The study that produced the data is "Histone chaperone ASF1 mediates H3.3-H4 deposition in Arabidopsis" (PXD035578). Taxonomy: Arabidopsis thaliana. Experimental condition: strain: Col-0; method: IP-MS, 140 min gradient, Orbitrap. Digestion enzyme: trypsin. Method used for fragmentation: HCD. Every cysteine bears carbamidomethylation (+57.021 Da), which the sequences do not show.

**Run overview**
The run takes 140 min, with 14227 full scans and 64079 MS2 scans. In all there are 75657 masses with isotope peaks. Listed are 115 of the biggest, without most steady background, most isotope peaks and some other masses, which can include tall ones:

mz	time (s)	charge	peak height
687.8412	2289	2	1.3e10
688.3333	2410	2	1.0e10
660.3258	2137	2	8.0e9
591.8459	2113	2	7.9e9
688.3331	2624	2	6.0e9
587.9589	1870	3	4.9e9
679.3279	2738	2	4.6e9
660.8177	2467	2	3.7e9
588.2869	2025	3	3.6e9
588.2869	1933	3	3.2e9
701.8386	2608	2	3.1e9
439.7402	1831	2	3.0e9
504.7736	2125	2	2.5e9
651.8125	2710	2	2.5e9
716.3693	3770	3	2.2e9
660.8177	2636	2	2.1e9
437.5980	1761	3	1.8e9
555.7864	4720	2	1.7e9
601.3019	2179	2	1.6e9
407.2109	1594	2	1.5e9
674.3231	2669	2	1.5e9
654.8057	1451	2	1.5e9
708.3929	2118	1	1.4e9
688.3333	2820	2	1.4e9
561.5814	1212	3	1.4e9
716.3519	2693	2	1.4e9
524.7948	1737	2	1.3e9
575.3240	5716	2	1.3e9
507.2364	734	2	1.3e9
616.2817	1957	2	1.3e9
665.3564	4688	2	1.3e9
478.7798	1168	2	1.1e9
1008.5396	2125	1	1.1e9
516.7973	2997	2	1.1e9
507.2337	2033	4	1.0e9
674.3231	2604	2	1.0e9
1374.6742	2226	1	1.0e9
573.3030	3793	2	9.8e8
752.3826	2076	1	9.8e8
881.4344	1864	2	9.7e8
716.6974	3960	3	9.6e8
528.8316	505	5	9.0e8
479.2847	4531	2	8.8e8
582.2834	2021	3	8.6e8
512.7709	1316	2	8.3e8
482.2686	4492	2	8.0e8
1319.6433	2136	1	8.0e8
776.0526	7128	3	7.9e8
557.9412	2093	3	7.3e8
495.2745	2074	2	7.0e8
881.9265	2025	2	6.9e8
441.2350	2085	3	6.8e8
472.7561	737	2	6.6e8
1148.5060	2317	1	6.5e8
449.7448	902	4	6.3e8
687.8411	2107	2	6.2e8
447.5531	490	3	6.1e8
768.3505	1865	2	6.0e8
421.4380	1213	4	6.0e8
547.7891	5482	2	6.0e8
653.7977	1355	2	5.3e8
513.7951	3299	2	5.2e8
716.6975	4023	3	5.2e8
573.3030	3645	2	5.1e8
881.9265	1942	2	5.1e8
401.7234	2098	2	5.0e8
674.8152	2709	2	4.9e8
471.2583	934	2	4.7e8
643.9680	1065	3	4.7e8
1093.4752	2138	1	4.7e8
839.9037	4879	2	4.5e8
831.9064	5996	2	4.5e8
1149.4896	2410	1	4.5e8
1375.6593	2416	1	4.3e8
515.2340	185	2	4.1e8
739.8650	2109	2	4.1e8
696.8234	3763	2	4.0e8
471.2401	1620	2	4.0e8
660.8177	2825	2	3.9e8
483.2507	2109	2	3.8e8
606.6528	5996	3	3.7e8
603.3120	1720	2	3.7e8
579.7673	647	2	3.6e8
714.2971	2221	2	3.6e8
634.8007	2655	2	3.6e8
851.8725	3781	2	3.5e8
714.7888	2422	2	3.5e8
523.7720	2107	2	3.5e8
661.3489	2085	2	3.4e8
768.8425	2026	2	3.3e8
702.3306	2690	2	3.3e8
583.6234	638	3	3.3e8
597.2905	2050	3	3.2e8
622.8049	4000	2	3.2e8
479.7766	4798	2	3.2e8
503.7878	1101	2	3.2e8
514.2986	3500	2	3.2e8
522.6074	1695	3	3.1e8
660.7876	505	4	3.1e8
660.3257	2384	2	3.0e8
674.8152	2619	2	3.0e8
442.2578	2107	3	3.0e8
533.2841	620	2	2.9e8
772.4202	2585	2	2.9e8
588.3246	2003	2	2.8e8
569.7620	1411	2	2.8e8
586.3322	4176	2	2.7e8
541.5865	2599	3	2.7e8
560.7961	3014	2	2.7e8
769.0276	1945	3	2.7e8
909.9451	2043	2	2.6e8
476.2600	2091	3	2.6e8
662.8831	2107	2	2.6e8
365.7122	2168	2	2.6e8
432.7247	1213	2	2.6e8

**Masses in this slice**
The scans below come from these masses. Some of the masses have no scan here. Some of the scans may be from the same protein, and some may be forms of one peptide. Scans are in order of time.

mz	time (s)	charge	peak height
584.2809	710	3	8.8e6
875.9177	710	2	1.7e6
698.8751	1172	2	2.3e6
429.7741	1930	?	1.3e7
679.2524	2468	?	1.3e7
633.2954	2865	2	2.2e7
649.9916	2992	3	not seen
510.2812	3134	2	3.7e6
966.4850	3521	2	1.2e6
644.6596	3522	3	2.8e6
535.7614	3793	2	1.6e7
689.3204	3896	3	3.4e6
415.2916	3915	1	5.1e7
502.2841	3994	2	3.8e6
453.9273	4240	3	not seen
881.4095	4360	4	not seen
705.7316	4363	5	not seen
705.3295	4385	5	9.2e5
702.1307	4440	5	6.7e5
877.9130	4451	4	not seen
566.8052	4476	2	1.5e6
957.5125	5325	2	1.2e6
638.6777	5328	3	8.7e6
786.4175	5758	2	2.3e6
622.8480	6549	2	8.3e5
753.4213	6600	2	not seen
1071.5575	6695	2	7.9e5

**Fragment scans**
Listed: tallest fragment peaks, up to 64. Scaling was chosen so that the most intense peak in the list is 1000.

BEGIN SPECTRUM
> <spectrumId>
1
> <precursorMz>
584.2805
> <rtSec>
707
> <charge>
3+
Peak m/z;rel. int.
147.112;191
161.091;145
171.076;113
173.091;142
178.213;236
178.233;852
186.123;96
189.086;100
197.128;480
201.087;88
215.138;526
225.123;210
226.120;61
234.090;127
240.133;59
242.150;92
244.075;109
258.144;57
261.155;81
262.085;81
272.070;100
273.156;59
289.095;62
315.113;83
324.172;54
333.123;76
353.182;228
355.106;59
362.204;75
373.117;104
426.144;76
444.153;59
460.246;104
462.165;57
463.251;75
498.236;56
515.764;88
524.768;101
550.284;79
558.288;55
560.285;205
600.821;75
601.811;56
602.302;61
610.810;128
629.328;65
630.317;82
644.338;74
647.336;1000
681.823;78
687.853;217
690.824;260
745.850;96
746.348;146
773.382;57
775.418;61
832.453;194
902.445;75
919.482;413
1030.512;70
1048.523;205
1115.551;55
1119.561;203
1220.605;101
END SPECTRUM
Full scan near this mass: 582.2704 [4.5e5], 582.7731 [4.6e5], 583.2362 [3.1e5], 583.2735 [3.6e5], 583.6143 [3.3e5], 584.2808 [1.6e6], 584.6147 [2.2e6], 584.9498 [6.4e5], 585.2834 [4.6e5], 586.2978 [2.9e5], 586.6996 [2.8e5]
Candidates:
  ELQCTAESGKPSTSQK	high, 99%
Protein: Transcription initiation factor TFIID subunit 2 (TAF2, Q8LPF0)
Interpreted peaks: 147.112 (y1), 161.091 (internal ST-CO), 171.076 (internal ST-H2O), 173.091 (y3-NH3^2+), 186.123 (internal GK), 189.086 (internal ST), 201.087 (internal AE), 215.138 (a2), 225.123 (b2-H2O), 234.090 (internal CT-CO), 242.150 (internal LQ), 244.075 (internal CT-H2O), 258.144 (y2-NH3), 262.085 (internal CT), 273.156 (internal SGK), 289.095 (internal QC), 315.113 (internal CTA-H2O), 324.172 (y6^2+), 333.123 (internal CTA), 353.182 (b3-H2O), 362.204 (y3), 460.246 (y9^2+), 462.165 (internal CTAE), 463.251 (y4), 515.764 (y10-H2O^2+), 524.768 (y10^2+), 550.284 (y5), 560.285 (y11^2+), 601.811 (y12-H2O^2+), 602.302 (y12-NH3^2+), 610.810 (y12^2+), 629.328 (y6-H2O), 630.317 (y6-NH3), 647.336 (y6), 681.823 (y13-H2O^2+), 690.824 (y13^2+), 745.850 (y14-H2O^2+), 746.348 (y14-NH3^2+), 832.453 (y8), 919.482 (y9), 1030.512 (y10-H2O), 1048.523 (y10), 1119.561 (y11), 1220.605 (y12)

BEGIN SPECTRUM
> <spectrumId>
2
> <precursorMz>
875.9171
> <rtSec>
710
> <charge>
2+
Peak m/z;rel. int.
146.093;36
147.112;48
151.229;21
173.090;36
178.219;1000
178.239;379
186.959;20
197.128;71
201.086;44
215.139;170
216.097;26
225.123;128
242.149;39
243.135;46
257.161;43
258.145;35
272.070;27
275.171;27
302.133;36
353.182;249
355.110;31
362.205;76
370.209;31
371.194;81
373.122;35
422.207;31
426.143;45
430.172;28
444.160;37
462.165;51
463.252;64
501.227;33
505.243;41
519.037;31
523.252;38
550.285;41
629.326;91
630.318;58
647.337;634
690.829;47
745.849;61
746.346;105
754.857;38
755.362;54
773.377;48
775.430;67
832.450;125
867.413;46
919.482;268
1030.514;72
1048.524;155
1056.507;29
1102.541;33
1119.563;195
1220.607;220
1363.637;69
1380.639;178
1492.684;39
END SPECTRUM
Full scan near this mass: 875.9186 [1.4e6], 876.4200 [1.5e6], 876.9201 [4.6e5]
Same neutral mass as scan 1, at another charge and at about the same time. The peaks in common include that scan's y5, y6, y8, y9, y10, y11, y12 and y13^2+.
Candidates:
  ELQCTAESGKPSTSQK	high, 99%
Protein: Transcription initiation factor TFIID subunit 2 (TAF2, Q8LPF0)
Interpreted peaks: 147.112 (y1), 173.090 (internal TA), 201.086 (internal AE), 215.139 (a2), 216.097 (internal SQ), 225.123 (b2-H2O), 242.149 (internal LQ), 243.135 (b2), 257.161 (y2-H2O), 258.145 (y2-NH3), 275.171 (y2), 302.133 (internal TAE), 353.182 (b3-H2O), 362.205 (y3), 370.209 (internal SGKP), 371.194 (b3), 462.165 (internal CTAE), 463.252 (y4), 501.227 (internal PSTSQ), 550.285 (y5), 629.326 (y6-H2O), 630.318 (y6-NH3), 647.337 (y6), 690.829 (y13^2+), 745.849 (y14-H2O^2+), 746.346 (y14-NH3^2+), 754.857 (y14^2+), 755.362 (y14^2+ M+1), 775.430 (y7), 832.450 (y8), 867.413 (precursor-NH3^2+), 919.482 (y9), 1030.514 (y10-H2O), 1048.524 (y10), 1102.541 (y11-NH3), 1119.563 (y11), 1220.607 (y12), 1380.639 (y13)

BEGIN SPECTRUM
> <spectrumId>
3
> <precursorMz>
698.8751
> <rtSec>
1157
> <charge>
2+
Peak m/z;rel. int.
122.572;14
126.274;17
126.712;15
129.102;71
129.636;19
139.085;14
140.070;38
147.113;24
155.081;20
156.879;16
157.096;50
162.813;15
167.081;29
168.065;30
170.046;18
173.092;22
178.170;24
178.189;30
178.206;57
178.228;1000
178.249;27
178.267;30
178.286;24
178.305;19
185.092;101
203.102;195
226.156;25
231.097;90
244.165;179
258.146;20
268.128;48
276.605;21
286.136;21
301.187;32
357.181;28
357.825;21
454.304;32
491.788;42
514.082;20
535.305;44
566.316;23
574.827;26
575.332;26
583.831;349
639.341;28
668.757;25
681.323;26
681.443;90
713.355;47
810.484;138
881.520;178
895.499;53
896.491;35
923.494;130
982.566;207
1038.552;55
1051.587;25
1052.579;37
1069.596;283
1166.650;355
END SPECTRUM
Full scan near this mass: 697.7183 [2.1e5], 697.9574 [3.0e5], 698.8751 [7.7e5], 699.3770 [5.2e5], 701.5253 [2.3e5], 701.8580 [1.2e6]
Candidates:
  TEPSTAEARPLPK	high, 99%
Protein: Transcription initiation factor TFIID subunit 2 (TAF2, Q8LPF0)
Interpreted peaks: 129.102 (y1-H2O), 147.113 (y1), 155.081 (internal TA-H2O), 157.096 (internal PS-CO), 167.081 (internal PS-H2O), 173.092 (internal TA), 185.092 (internal PS), 203.102 (a2), 226.156 (y2-H2O), 231.097 (b2), 244.165 (y2), 454.304 (y4), 491.788 (y9^2+), 535.305 (y10^2+), 574.827 (y11-H2O^2+), 575.332 (y11-H2O^2+ M+1), 583.831 (y11^2+), 639.341 (y12-H2O^2+), 681.443 (y6), 810.484 (y7), 881.520 (y8), 982.566 (y9), 1051.587 (y10-H2O), 1052.579 (y10-NH3), 1069.596 (y10), 1166.650 (y11)

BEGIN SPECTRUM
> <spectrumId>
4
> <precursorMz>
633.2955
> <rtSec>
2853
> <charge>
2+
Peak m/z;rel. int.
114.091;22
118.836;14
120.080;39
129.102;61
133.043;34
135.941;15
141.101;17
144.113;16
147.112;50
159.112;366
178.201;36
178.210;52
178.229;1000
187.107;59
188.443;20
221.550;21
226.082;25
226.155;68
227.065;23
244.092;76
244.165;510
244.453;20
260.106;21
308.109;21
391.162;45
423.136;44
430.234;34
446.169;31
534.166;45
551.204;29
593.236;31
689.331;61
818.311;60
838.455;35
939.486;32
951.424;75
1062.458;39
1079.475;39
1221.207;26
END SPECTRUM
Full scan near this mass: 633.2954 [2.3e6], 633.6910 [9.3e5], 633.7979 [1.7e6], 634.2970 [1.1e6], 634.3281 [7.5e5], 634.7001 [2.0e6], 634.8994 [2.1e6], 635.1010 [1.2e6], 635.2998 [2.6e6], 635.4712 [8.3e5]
Candidates:
  SVQDFCVADPK	high, 99%
Protein: Germin-like protein subfamily 3 member 3 (GER3, P94072)
Interpreted peaks: 120.080 (imm. F), 129.102 (y1-H2O), 133.043 (imm. C(cam)), 147.112 (y1), 159.112 (a2), 187.107 (b2), 226.155 (y2-H2O), 244.165 (y2), 391.162 (internal QDF), 423.136 (internal DFC), 430.234 (y4), 446.169 (internal CVAD), 689.331 (y6), 951.424 (y8), 1062.458 (y9-NH3), 1079.475 (y9)

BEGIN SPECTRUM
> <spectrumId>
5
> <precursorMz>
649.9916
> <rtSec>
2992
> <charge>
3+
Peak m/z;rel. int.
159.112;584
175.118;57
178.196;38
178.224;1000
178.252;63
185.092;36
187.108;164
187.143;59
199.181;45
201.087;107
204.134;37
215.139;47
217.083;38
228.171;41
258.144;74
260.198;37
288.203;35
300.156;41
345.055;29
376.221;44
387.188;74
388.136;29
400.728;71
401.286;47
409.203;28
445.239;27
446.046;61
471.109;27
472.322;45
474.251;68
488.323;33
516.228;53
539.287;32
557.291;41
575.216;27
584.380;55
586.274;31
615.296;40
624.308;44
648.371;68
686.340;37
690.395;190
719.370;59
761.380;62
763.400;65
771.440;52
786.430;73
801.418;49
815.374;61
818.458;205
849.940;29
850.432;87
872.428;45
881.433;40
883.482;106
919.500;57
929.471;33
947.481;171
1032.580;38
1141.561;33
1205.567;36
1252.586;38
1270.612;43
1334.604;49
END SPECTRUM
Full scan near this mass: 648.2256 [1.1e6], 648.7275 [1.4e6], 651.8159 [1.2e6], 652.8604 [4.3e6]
Candidates:
  SVAEVKEEEPSDGAM[Oxidation]LIK	high, 99%
Protein: Transcription initiation factor TFIID subunit 2 (TAF2, Q8LPF0)
Interpreted peaks: 159.112 (a2), 187.108 (b2), 187.143 (y3^2+), 258.144 (b3), 260.198 (y2), 300.156 (internal VAE), 387.188 (b4), 388.136 (internal EEE), 474.251 (y9^2+), 516.228 (internal KEEE), 648.371 (y6), 763.400 (y7), 786.430 (y8-CH4SO), 850.432 (y8), 872.428 (b8), 881.433 (y16^2+), 883.482 (y9-CH4SO), 929.471 (y9-H2O), 947.481 (y9), 1205.567 (y11), 1270.612 (y12-CH4SO), 1334.604 (y12)

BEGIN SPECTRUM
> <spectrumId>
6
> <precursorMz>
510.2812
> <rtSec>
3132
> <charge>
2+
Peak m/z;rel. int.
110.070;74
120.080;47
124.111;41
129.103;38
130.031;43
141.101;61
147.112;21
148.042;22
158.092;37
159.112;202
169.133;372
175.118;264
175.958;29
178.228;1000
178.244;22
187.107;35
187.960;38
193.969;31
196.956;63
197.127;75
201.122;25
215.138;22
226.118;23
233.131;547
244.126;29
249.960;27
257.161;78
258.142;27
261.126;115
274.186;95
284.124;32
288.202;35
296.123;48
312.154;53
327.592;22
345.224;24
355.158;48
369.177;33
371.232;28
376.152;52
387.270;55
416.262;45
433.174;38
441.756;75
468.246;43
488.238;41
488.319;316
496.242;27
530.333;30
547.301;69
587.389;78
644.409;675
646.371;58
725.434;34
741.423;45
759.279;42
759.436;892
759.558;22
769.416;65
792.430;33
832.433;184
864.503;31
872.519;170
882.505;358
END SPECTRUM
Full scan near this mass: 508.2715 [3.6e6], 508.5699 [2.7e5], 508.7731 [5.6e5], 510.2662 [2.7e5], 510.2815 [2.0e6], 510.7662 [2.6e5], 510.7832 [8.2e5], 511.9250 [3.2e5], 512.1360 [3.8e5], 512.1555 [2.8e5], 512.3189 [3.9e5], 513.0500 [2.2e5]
Candidates:
  M[Oxidation]LDGVTIVR	high, 99%
Protein: Large ribosomal subunit protein uL6z/uL6y (RPL9B, P49209)
Interpreted peaks: 158.092 (y1-NH3), 175.118 (y1), 197.127 (b2-CH4SO), 201.122 (internal VT), 215.138 (internal TI), 233.131 (a2), 257.161 (y2-NH3), 258.142 (internal GVT), 261.126 (b2), 274.186 (y2), 312.154 (b3-CH4SO), 369.177 (b4-CH4SO), 376.152 (b3), 387.270 (y3), 433.174 (b4), 468.246 (b5-CH4SO), 488.319 (y4), 587.389 (y5), 644.409 (y6), 741.423 (y7-H2O), 759.436 (y7), 872.519 (y8)

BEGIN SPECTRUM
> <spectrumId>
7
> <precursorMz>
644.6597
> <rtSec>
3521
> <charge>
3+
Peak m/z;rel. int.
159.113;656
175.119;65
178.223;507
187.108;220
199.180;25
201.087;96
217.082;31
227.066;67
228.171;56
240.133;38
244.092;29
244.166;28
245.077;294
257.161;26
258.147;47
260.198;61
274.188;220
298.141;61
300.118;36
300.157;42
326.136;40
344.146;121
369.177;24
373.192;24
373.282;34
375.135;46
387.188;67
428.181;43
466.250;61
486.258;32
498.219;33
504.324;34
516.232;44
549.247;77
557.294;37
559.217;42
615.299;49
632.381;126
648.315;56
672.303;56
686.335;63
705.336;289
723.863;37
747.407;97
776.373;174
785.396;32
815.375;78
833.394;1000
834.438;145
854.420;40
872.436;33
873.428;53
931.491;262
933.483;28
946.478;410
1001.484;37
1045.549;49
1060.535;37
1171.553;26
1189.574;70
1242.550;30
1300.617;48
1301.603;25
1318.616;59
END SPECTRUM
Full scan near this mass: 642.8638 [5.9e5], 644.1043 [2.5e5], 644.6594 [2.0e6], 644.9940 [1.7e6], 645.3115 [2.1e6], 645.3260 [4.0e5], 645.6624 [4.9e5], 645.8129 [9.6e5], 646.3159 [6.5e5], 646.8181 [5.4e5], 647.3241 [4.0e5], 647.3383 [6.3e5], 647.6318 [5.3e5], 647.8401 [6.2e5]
Relative to scan 5, the neutral mass is about 16.00 Da lighter. The peaks in common include scan 5's b2, b3, b4, b8 and y2. Moved by the same mass, divided by the ion's charge: that scan's y6 to 632.381, y7 to 747.407, y8 to 834.438, y9 to 931.491, y9^2+ to 466.250.
Candidates:
  SVAEVKEEEPSDGAMLIK	high, 99%
Protein: Transcription initiation factor TFIID subunit 2 (TAF2, Q8LPF0)
Interpreted peaks: 159.113 (a2), 187.108 (b2), 240.133 (b3-H2O), 244.092 (internal DGA), 258.147 (b3), 260.198 (y2), 300.118 (internal PSD), 300.157 (internal VAE), 369.177 (b4-H2O), 373.192 (internal GAML), 373.282 (y3), 375.135 (internal DGAM), 387.188 (b4), 428.181 (internal PSDGA), 466.250 (y9^2+), 486.258 (b5), 504.324 (y4), 516.232 (internal KEEE), 559.217 (internal PSDGAM), 632.381 (y6), 723.863 (y13^2+), 747.407 (y7), 834.438 (y8), 854.420 (b8-H2O), 872.436 (b8), 873.428 (y16^2+), 931.491 (y9), 1001.484 (b9), 1060.535 (y10), 1171.553 (y11-H2O), 1189.574 (y11), 1300.617 (y12-H2O), 1301.603 (y12-NH3), 1318.616 (y12)

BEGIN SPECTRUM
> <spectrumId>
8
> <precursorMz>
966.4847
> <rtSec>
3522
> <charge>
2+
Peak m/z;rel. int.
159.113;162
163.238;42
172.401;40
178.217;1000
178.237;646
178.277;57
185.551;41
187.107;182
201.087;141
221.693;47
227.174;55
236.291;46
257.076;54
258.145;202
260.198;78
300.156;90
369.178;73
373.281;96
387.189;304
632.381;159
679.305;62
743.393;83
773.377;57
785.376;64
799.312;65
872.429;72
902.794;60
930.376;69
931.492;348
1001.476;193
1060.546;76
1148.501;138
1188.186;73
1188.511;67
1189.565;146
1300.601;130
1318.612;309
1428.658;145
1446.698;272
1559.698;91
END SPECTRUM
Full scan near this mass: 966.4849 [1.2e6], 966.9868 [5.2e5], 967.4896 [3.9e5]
The same neutral mass as scan 7, in a different charge state and at about the same time. The peaks in common include scan 7's b9, y2, y3, y6, y9, y10, y11 and y12.
Candidates:
  SVAEVKEEEPSDGAMLIK	high, 99%
Protein: Transcription initiation factor TFIID subunit 2 (TAF2, Q8LPF0)
Interpreted peaks: 159.113 (a2), 187.107 (b2), 201.087 (internal AE), 227.174 (internal LI), 258.145 (b3), 260.198 (y2), 300.156 (internal VAE), 369.178 (b4-H2O), 373.281 (y3), 387.189 (b4), 632.381 (y6), 679.305 (b13^2+), 743.393 (b7), 872.429 (b8), 931.492 (y9), 1001.476 (b9), 1060.546 (y10), 1189.565 (y11), 1300.601 (b12), 1318.612 (y12), 1428.658 (b14), 1446.698 (y13), 1559.698 (b15)

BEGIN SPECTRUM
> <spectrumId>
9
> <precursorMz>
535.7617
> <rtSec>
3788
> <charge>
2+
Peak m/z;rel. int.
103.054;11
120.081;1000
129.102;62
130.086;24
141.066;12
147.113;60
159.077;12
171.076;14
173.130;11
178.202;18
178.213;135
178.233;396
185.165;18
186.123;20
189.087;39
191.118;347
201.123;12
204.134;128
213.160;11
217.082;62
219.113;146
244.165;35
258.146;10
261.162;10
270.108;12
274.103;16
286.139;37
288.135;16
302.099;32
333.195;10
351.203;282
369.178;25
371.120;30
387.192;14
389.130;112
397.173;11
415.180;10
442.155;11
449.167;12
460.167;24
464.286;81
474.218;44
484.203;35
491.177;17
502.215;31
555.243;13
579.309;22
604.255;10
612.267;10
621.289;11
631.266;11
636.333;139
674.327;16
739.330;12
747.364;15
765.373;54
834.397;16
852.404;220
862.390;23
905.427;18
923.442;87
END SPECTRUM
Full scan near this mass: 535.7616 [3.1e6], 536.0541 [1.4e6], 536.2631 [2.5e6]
Candidates:
  FASEGDIFGK	high, 99%
Protein: Transcription initiation factor TFIID subunit 2 (TAF2, Q8LPF0)
Interpreted peaks: 120.081 (imm. F), 129.102 (y1-H2O), 130.086 (y1-NH3), 141.066 (internal AS-H2O), 147.113 (y1), 159.077 (internal AS), 186.123 (y2-H2O), 189.087 (internal SE-CO), 191.118 (a2), 204.134 (y2), 217.082 (internal SE), 219.113 (b2), 274.103 (internal SEG), 286.139 (internal GDI), 288.135 (b3-H2O), 302.099 (internal EGD), 351.203 (y3), 389.130 (internal SEGD), 415.180 (internal EGDI), 464.286 (y4), 579.309 (y5), 636.333 (y6), 747.364 (y7-H2O), 765.373 (y7), 834.397 (y8-H2O), 852.404 (y8), 905.427 (y9-H2O), 923.442 (y9)

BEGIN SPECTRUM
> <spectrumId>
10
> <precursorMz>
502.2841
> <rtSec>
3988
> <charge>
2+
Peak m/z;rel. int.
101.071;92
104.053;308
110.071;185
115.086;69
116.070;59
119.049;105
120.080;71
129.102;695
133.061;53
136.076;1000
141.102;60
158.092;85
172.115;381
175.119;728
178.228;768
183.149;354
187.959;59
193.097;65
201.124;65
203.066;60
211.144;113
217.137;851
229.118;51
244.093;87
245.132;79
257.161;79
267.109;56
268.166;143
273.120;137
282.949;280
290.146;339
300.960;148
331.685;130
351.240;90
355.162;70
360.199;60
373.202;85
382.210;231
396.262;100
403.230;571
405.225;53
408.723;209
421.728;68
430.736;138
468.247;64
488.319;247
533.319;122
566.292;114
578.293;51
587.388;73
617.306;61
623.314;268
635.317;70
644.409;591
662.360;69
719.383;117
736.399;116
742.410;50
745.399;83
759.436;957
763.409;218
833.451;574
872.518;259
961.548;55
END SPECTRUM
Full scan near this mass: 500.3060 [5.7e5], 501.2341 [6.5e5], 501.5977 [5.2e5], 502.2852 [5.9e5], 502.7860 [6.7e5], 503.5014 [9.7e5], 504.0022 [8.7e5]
Compared with scan 6, this peptide measures about 15.99 Da lighter. Shared peaks include scan 6's y1, y4, y5, y6, y7 and y8. Shifted by that mass: that scan's b2 to 245.132.
Candidates:
  MLDGVTIVR	high, 99%
Protein: Large ribosomal subunit protein uL6z/uL6y (RPL9B, P49209)
Interpreted peaks: 104.053 (imm. M), 158.092 (y1-NH3), 175.119 (y1), 217.137 (a2), 245.132 (b2), 257.161 (y2-NH3), 488.319 (y4), 587.388 (y5), 644.409 (y6), 742.410 (y7-NH3), 759.436 (y7), 872.518 (y8)

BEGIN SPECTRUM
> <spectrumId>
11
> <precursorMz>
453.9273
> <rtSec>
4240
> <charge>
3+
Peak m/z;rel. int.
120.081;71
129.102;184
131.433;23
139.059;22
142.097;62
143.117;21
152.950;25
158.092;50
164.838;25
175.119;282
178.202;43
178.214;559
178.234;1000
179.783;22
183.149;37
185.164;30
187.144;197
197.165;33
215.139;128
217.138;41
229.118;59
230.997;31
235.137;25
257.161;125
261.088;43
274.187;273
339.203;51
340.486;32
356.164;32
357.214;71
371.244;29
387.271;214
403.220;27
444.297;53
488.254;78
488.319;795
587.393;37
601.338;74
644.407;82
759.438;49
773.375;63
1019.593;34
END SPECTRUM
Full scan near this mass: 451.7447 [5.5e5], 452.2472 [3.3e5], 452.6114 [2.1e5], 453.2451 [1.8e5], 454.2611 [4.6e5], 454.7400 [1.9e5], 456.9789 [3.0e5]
Relative to scan 10, this peptide measures about 356.21 Da heavier. The peaks in common include scan 10's y1, y4, y5, y6 and y7. Shifted by that mass: that scan's b2 to 601.338 (b5 here).
Candidates:
  KVEMLDGVTIVR	high, 99%
Protein: Large ribosomal subunit protein uL6z/uL6y (RPL9B, P49209)
Interpreted peaks: 158.092 (y1-NH3), 175.119 (y1), 187.144 (internal TI-CO), 215.139 (internal TI), 229.118 (internal VE), 257.161 (y2-NH3), 274.187 (y2), 339.203 (b3-H2O), 357.214 (b3), 387.271 (y3), 488.254 (b4), 488.319 (y4), 587.393 (y5), 601.338 (b5), 644.407 (y6), 759.438 (y7)

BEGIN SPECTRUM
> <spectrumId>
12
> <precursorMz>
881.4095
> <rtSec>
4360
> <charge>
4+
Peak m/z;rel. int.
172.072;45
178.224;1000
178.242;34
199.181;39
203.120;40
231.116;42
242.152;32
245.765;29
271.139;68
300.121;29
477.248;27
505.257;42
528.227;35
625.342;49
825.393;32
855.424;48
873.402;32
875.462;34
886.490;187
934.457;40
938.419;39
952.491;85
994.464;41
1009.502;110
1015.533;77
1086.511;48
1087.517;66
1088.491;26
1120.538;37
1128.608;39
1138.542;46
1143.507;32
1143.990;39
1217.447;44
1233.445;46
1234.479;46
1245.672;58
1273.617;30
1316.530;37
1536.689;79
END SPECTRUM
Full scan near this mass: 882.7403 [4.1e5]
Candidates:
  M[Oxidation]ESQNQPSHENPIVHEIPSDVEGPTEELAHR	low, 60%
Protein: Transcription initiation factor TFIID subunit 2 (TAF2, Q8LPF0), if the peptide is right
Interpreted peaks: 300.121 (b3-CH4SO), 505.257 (y9^2+), 625.342 (y5), 855.424 (y7), 934.457 (y8-H2O), 952.491 (y8), 1009.502 (y9), 1120.538 (y10-H2O), 1138.542 (y10), 1143.507 (b20^2+)

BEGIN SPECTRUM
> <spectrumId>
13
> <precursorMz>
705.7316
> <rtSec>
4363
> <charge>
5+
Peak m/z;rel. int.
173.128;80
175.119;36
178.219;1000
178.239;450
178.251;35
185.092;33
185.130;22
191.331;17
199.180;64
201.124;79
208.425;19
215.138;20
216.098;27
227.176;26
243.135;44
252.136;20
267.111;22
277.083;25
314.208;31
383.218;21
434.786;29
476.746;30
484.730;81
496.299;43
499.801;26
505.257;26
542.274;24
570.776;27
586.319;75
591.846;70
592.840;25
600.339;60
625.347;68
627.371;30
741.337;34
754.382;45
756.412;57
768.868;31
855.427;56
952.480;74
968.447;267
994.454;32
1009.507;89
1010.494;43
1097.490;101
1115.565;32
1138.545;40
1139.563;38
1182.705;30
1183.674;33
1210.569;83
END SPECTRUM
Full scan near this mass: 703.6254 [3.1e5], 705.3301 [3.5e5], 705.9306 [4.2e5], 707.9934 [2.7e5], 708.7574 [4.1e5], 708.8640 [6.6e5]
Candidates:
  M[Oxidation]ESQNQPSHENPIVHEIPSDVEGPTEELAHR selected as M+2	fairly high, 90%
Protein: Transcription initiation factor TFIID subunit 2 (TAF2, Q8LPF0)
Interpreted peaks: 175.119 (y1), 252.136 (y6^3+), 277.083 (b2), 383.218 (y3), 476.746 (y8^2+), 496.299 (y4), 505.257 (y9^2+), 625.347 (y5), 754.382 (y6), 768.868 (y14^2+), 855.427 (y7), 952.480 (y8), 1009.507 (y9), 1138.545 (y10)

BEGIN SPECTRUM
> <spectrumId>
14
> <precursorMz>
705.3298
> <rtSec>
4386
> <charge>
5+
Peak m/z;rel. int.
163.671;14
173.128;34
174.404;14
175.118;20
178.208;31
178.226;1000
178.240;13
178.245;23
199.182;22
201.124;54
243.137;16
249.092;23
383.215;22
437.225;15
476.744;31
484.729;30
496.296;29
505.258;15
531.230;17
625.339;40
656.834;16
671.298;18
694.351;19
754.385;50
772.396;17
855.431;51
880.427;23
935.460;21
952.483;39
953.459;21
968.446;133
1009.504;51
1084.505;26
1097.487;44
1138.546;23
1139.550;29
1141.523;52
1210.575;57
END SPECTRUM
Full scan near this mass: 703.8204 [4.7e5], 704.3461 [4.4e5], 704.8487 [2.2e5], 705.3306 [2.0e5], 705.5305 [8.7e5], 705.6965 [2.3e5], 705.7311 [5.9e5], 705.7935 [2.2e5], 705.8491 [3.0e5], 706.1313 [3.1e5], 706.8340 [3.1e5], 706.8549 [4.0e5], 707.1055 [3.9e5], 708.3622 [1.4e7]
Candidates:
  M[Oxidation]ESQNQPSHENPIVHEIPSDVEGPTEELAHR	fairly high, 90%
Protein: Transcription initiation factor TFIID subunit 2 (TAF2, Q8LPF0)
Interpreted peaks: 175.118 (y1), 249.092 (a2), 383.215 (y3), 476.744 (y8^2+), 496.296 (y4), 505.258 (y9^2+), 625.339 (y5), 754.385 (y6), 855.431 (y7), 935.460 (y8-NH3), 952.483 (y8), 1009.504 (y9), 1138.546 (y10), 1139.550 (y10 M+1)

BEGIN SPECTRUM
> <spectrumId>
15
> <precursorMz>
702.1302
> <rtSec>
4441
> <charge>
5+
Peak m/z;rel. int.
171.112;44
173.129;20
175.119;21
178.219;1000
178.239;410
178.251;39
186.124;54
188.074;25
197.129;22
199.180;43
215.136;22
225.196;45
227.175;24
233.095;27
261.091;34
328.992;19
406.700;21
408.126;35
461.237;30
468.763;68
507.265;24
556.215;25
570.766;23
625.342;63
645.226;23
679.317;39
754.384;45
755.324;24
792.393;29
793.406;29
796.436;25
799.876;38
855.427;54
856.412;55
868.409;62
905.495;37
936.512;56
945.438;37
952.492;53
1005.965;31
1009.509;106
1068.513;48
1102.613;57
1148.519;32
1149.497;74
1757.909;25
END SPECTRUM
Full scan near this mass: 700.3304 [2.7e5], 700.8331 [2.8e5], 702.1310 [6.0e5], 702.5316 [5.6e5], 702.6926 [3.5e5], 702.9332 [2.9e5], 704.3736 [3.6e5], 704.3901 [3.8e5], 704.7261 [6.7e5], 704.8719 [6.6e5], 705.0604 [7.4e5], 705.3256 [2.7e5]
Against scan 14, this peptide measures about 16.00 Da lighter. Shared peaks include that scan's y1, y5, y6, y7, y8 and y9.
Candidates:
  MESQNQPSHENPIVHEIPSDVEGPTEELAHR	low, 60%
Protein: Transcription initiation factor TFIID subunit 2 (TAF2, Q8LPF0), if the peptide is right
Interpreted peaks: 175.119 (y1), 233.095 (a2), 261.091 (b2), 625.342 (y5), 754.384 (y6), 855.427 (y7), 952.492 (y8), 1009.509 (y9)

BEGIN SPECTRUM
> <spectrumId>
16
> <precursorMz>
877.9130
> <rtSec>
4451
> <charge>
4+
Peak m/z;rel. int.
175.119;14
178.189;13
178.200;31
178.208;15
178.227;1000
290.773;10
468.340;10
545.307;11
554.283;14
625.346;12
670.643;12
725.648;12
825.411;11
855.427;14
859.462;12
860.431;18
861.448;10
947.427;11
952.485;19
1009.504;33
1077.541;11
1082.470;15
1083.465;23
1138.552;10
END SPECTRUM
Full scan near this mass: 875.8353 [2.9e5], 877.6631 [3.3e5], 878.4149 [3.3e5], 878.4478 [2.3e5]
Candidates:
  MESQNQPSHENPIVHEIPSDVEGPTEELAHR selected as M+2	low, 60%
Protein: Transcription initiation factor TFIID subunit 2 (TAF2, Q8LPF0), if the peptide is right
Interpreted peaks: 175.119 (y1), 625.346 (y5), 825.411 (y15^2+), 855.427 (y7), 952.485 (y8), 1009.504 (y9), 1138.552 (y10)

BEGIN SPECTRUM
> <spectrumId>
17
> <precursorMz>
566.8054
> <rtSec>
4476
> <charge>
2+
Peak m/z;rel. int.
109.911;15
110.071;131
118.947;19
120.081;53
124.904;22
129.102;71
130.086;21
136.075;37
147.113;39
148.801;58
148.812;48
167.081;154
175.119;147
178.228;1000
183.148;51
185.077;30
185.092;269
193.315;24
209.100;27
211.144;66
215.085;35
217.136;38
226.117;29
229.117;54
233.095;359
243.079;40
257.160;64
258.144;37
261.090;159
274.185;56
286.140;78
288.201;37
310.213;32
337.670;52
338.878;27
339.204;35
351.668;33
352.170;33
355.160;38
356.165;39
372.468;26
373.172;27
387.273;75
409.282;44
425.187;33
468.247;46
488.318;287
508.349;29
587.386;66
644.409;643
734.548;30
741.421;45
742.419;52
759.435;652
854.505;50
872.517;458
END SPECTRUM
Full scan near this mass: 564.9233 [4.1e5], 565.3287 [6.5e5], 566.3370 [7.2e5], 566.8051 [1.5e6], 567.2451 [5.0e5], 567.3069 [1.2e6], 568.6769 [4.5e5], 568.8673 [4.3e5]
Against scan 10, this peptide measures about 129.04 Da heavier. Recurring here: scan 10's y1, y4, y5, y6, y7 and y8.
Candidates:
  EMLDGVTIVR	high, 99%
Protein: Large ribosomal subunit protein uL6z/uL6y (RPL9B, P49209)
Interpreted peaks: 175.119 (y1), 229.117 (internal LD), 233.095 (a2), 243.079 (b2-H2O), 257.160 (y2-NH3), 258.144 (internal GVT), 261.090 (b2), 274.185 (y2), 286.140 (internal LDG), 356.165 (b3-H2O), 373.172 (internal DGVT), 387.273 (y3), 488.318 (y4), 587.386 (y5), 644.409 (y6), 741.421 (y7-H2O), 759.435 (y7), 854.505 (y8-H2O), 872.517 (y8)

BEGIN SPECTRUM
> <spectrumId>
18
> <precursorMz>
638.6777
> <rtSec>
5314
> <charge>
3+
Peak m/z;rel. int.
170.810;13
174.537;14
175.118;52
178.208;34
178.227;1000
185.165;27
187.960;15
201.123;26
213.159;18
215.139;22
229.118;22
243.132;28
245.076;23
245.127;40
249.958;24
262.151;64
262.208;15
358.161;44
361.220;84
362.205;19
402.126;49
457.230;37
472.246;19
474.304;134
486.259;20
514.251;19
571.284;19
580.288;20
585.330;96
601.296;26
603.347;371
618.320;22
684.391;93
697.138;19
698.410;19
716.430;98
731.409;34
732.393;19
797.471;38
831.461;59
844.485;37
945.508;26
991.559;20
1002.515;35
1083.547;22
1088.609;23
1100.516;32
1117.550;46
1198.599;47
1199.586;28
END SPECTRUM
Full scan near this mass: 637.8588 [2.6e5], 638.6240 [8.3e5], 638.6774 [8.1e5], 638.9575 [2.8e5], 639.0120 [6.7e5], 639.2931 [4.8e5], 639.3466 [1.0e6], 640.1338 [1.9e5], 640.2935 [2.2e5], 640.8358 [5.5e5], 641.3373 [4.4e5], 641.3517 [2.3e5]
Candidates:
  VKDEIVLDGNDIELVSR	high, 99%
Protein: Large ribosomal subunit protein uL6z/uL6y (RPL9B, P49209)
Interpreted peaks: 175.118 (y1), 185.165 (internal IV-CO), 201.123 (internal LD-CO), 213.159 (internal IV), 215.139 (internal EI-CO), 229.118 (internal LD), 243.132 (internal EI), 245.076 (internal DE), 245.127 (y2-NH3), 262.151 (y2), 358.161 (internal DEI), 361.220 (y3), 402.126 (internal DGND), 457.230 (internal DEIV), 472.246 (b4), 474.304 (y4), 486.259 (internal KDEI), 585.330 (b5), 603.347 (y5), 684.391 (b6), 698.410 (y6-H2O), 716.430 (y6), 797.471 (b7), 831.461 (y7), 945.508 (y8), 1002.515 (y9), 1083.547 (b10), 1100.516 (y10-NH3), 1117.550 (y10), 1198.599 (b11)

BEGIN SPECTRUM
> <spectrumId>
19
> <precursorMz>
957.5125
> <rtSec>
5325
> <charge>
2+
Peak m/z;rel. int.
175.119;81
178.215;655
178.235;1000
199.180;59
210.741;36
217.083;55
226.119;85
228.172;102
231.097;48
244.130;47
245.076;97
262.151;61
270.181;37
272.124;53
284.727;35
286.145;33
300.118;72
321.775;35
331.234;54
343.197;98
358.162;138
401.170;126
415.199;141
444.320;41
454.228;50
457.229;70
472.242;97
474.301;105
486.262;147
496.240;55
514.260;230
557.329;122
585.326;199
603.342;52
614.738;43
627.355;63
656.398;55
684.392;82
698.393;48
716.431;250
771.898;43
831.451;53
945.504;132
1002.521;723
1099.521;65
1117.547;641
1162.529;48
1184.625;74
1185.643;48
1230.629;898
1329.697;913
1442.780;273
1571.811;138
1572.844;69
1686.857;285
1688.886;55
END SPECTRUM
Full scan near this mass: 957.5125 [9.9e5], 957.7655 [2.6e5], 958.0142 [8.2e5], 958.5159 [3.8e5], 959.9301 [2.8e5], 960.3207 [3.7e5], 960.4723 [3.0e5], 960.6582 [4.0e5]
The same neutral mass as scan 18, at another charge and at about the same time. Recurring here: that scan's y2, y4, y5, y6, y7, y8, y9 and y10.
Candidates:
  VKDEIVLDGNDIELVSR	high, 99%
Protein: Large ribosomal subunit protein uL6z/uL6y (RPL9B, P49209)
Interpreted peaks: 175.119 (y1), 217.083 (internal DE-CO), 228.172 (b2), 244.130 (internal KD), 245.076 (internal DE), 262.151 (y2), 343.197 (b3), 358.162 (internal DEI), 454.228 (b4-H2O), 457.229 (internal DEIV), 472.242 (b4), 474.301 (y4), 557.329 (a5), 585.326 (b5), 603.342 (y5), 656.398 (a6), 684.392 (b6), 716.431 (y6), 831.451 (y7), 945.504 (y8), 1002.521 (y9), 1099.521 (y10-H2O), 1117.547 (y10), 1230.629 (y11), 1329.697 (y12), 1442.780 (y13), 1571.811 (y14), 1686.857 (y15)

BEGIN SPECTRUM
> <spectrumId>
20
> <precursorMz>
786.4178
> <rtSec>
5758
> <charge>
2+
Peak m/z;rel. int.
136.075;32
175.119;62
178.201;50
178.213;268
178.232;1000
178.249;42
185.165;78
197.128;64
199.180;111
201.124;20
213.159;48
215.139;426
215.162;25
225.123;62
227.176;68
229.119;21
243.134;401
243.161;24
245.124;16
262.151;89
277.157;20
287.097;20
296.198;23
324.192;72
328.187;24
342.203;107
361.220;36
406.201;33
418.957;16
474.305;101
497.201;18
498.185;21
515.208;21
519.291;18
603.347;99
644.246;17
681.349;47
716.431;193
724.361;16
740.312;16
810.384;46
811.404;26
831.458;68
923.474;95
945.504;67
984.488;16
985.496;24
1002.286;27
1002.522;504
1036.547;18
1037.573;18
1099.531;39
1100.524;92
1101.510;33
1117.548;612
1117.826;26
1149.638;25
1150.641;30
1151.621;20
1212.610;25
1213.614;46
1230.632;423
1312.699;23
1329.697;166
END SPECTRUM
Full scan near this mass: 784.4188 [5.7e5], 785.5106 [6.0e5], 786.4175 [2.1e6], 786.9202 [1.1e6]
Relative to scan 19, this peptide measures about 342.19 Da lighter. Shared peaks include that scan's y5, y6, y7, y8, y9, y10, y11 and y12. Shifted by that mass: that scan's b5 to 243.134 (b2 here), b6 to 342.203 (b3 here).
Candidates:
  EIVLDGNDIELVSR	high, 99%
Protein: Large ribosomal subunit protein uL6z/uL6y (RPL9B, P49209)
Interpreted peaks: 175.119 (y1), 185.165 (internal IV-CO), 201.124 (internal LD-CO), 213.159 (internal IV), 215.139 (a2), 225.123 (b2-H2O), 229.119 (internal LD), 243.134 (b2), 245.124 (y2-NH3), 262.151 (y2), 287.097 (internal DGN), 324.192 (b3-H2O), 328.187 (internal VLD), 342.203 (b3), 361.220 (y3), 474.305 (y4), 603.347 (y5), 716.431 (y6), 831.458 (y7), 945.504 (y8), 985.496 (y9-NH3), 1002.522 (y9), 1099.531 (y10-H2O), 1100.524 (y10-NH3), 1117.548 (y10), 1213.614 (y11-NH3), 1230.632 (y11), 1329.697 (y12)

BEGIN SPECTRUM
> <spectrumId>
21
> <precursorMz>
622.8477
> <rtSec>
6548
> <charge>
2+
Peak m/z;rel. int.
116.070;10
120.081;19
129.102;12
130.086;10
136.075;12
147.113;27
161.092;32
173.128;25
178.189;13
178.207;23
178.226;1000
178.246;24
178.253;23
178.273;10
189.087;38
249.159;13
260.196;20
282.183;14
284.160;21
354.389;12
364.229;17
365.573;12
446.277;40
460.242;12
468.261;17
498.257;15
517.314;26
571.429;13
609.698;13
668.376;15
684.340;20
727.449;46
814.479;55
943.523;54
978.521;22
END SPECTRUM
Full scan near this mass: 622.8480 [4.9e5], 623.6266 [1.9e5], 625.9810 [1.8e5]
Candidates:
  TSIESPLAWIK	high, 99%
Protein: Transcription initiation factor TFIID subunit 2 (TAF2, Q8LPF0)
Interpreted peaks: 129.102 (y1-H2O), 130.086 (y1-NH3), 147.113 (y1), 161.092 (a2), 189.087 (b2), 260.196 (y2), 282.183 (internal PLA), 284.160 (b3-H2O), 364.229 (y6^2+), 446.277 (y3), 468.261 (internal PLAW), 517.314 (y4), 727.449 (y6), 814.479 (y7), 943.523 (y8)

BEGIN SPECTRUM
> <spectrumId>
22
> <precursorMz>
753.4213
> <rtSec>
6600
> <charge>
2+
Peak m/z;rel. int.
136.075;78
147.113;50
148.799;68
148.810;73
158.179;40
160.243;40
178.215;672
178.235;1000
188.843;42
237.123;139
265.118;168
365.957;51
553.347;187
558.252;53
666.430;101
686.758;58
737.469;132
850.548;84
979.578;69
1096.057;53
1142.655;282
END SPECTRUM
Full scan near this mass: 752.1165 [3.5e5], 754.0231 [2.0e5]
Candidates:
  TYVYELAIPIAPR	high, 99%
Protein: Transcription initiation factor TFIID subunit 2 (TAF2, Q8LPF0)
Interpreted peaks: 136.075 (imm. Y), 237.123 (a2), 265.118 (b2), 553.347 (y5), 666.430 (y6), 737.469 (y7), 850.548 (y8), 979.578 (y9), 1142.655 (y10)

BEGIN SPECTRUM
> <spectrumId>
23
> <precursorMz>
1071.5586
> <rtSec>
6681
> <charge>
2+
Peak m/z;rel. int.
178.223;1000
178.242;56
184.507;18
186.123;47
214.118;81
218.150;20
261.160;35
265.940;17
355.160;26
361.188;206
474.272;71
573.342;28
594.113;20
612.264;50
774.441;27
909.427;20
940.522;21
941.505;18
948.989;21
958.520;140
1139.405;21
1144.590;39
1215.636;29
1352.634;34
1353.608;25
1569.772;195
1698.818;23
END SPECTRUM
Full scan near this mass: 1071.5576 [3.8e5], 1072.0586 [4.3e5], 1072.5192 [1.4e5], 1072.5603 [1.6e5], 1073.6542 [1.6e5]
Candidates:
  NVFLVPGAEAGEPSLSALGDAK	fairly high, 90%
Protein: Transcription initiation factor TFIID subunit 2 (TAF2, Q8LPF0)
Interpreted peaks: 186.123 (a2), 214.118 (b2), 218.150 (y2), 261.160 (internal FL), 355.160 (internal PGAE), 361.188 (b3), 474.272 (b4), 573.342 (b5), 774.441 (y8), 940.522 (y10-H2O), 941.505 (y10-NH3), 958.520 (y10), 1144.590 (y12), 1215.636 (y13), 1569.772 (y17)

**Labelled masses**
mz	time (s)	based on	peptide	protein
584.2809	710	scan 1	ELQCTAESGKPSTSQK	TAF2
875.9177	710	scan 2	ELQCTAESGKPSTSQK	TAF2
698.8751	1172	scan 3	TEPSTAEARPLPK	TAF2
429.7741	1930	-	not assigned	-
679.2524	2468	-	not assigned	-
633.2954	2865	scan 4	SVQDFCVADPK	GER3
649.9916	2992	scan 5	SVAEVKEEEPSDGAM[Oxidation]LIK	TAF2
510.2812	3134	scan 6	M[Oxidation]LDGVTIVR	RPL9B
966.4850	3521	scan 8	SVAEVKEEEPSDGAMLIK	TAF2
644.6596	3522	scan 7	SVAEVKEEEPSDGAMLIK	TAF2
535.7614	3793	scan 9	FASEGDIFGK	TAF2
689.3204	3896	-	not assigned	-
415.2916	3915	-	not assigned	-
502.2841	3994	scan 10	MLDGVTIVR	RPL9B
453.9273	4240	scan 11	KVEMLDGVTIVR	RPL9B
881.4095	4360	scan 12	M[Oxidation]ESQNQPSHENPIVHEIPSDVEGPTEELAHR (uncertain)	TAF2, if the peptide is right
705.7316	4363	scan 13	M[Oxidation]ESQNQPSHENPIVHEIPSDVEGPTEELAHR selected as M+2	TAF2
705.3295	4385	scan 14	M[Oxidation]ESQNQPSHENPIVHEIPSDVEGPTEELAHR	TAF2
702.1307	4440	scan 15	MESQNQPSHENPIVHEIPSDVEGPTEELAHR (uncertain)	TAF2, if the peptide is right
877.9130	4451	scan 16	MESQNQPSHENPIVHEIPSDVEGPTEELAHR selected as M+2 (uncertain)	TAF2, if the peptide is right
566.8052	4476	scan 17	EMLDGVTIVR	RPL9B
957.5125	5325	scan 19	VKDEIVLDGNDIELVSR	RPL9B
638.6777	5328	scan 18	VKDEIVLDGNDIELVSR	RPL9B
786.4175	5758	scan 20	EIVLDGNDIELVSR	RPL9B
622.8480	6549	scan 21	TSIESPLAWIK	TAF2
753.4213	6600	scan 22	TYVYELAIPIAPR	TAF2
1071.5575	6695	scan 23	NVFLVPGAEAGEPSLSALGDAK	TAF2

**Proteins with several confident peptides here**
- Scans 1, 2, 3, 5, 7, 8, 9, 13, 14, 21, 22 and 23: 8 peptides of Transcription initiation factor TFIID subunit 2 (TAF2, Q8LPF0). These scans cover residues 236-248, 633-643, 1017-1038, 1083-1113, 1225-1250, 1343-1360 and 1365-1377 of its 1390 residues. Scans 12, 15 and 16 may belong here too.
- Scans 6, 10, 11, 17, 18, 19 and 20: 5 peptides of Large ribosomal subunit protein uL6z/uL6y (RPL9B, P49209). These scans cover residues 128-139 and 143-159 of its 194 residues.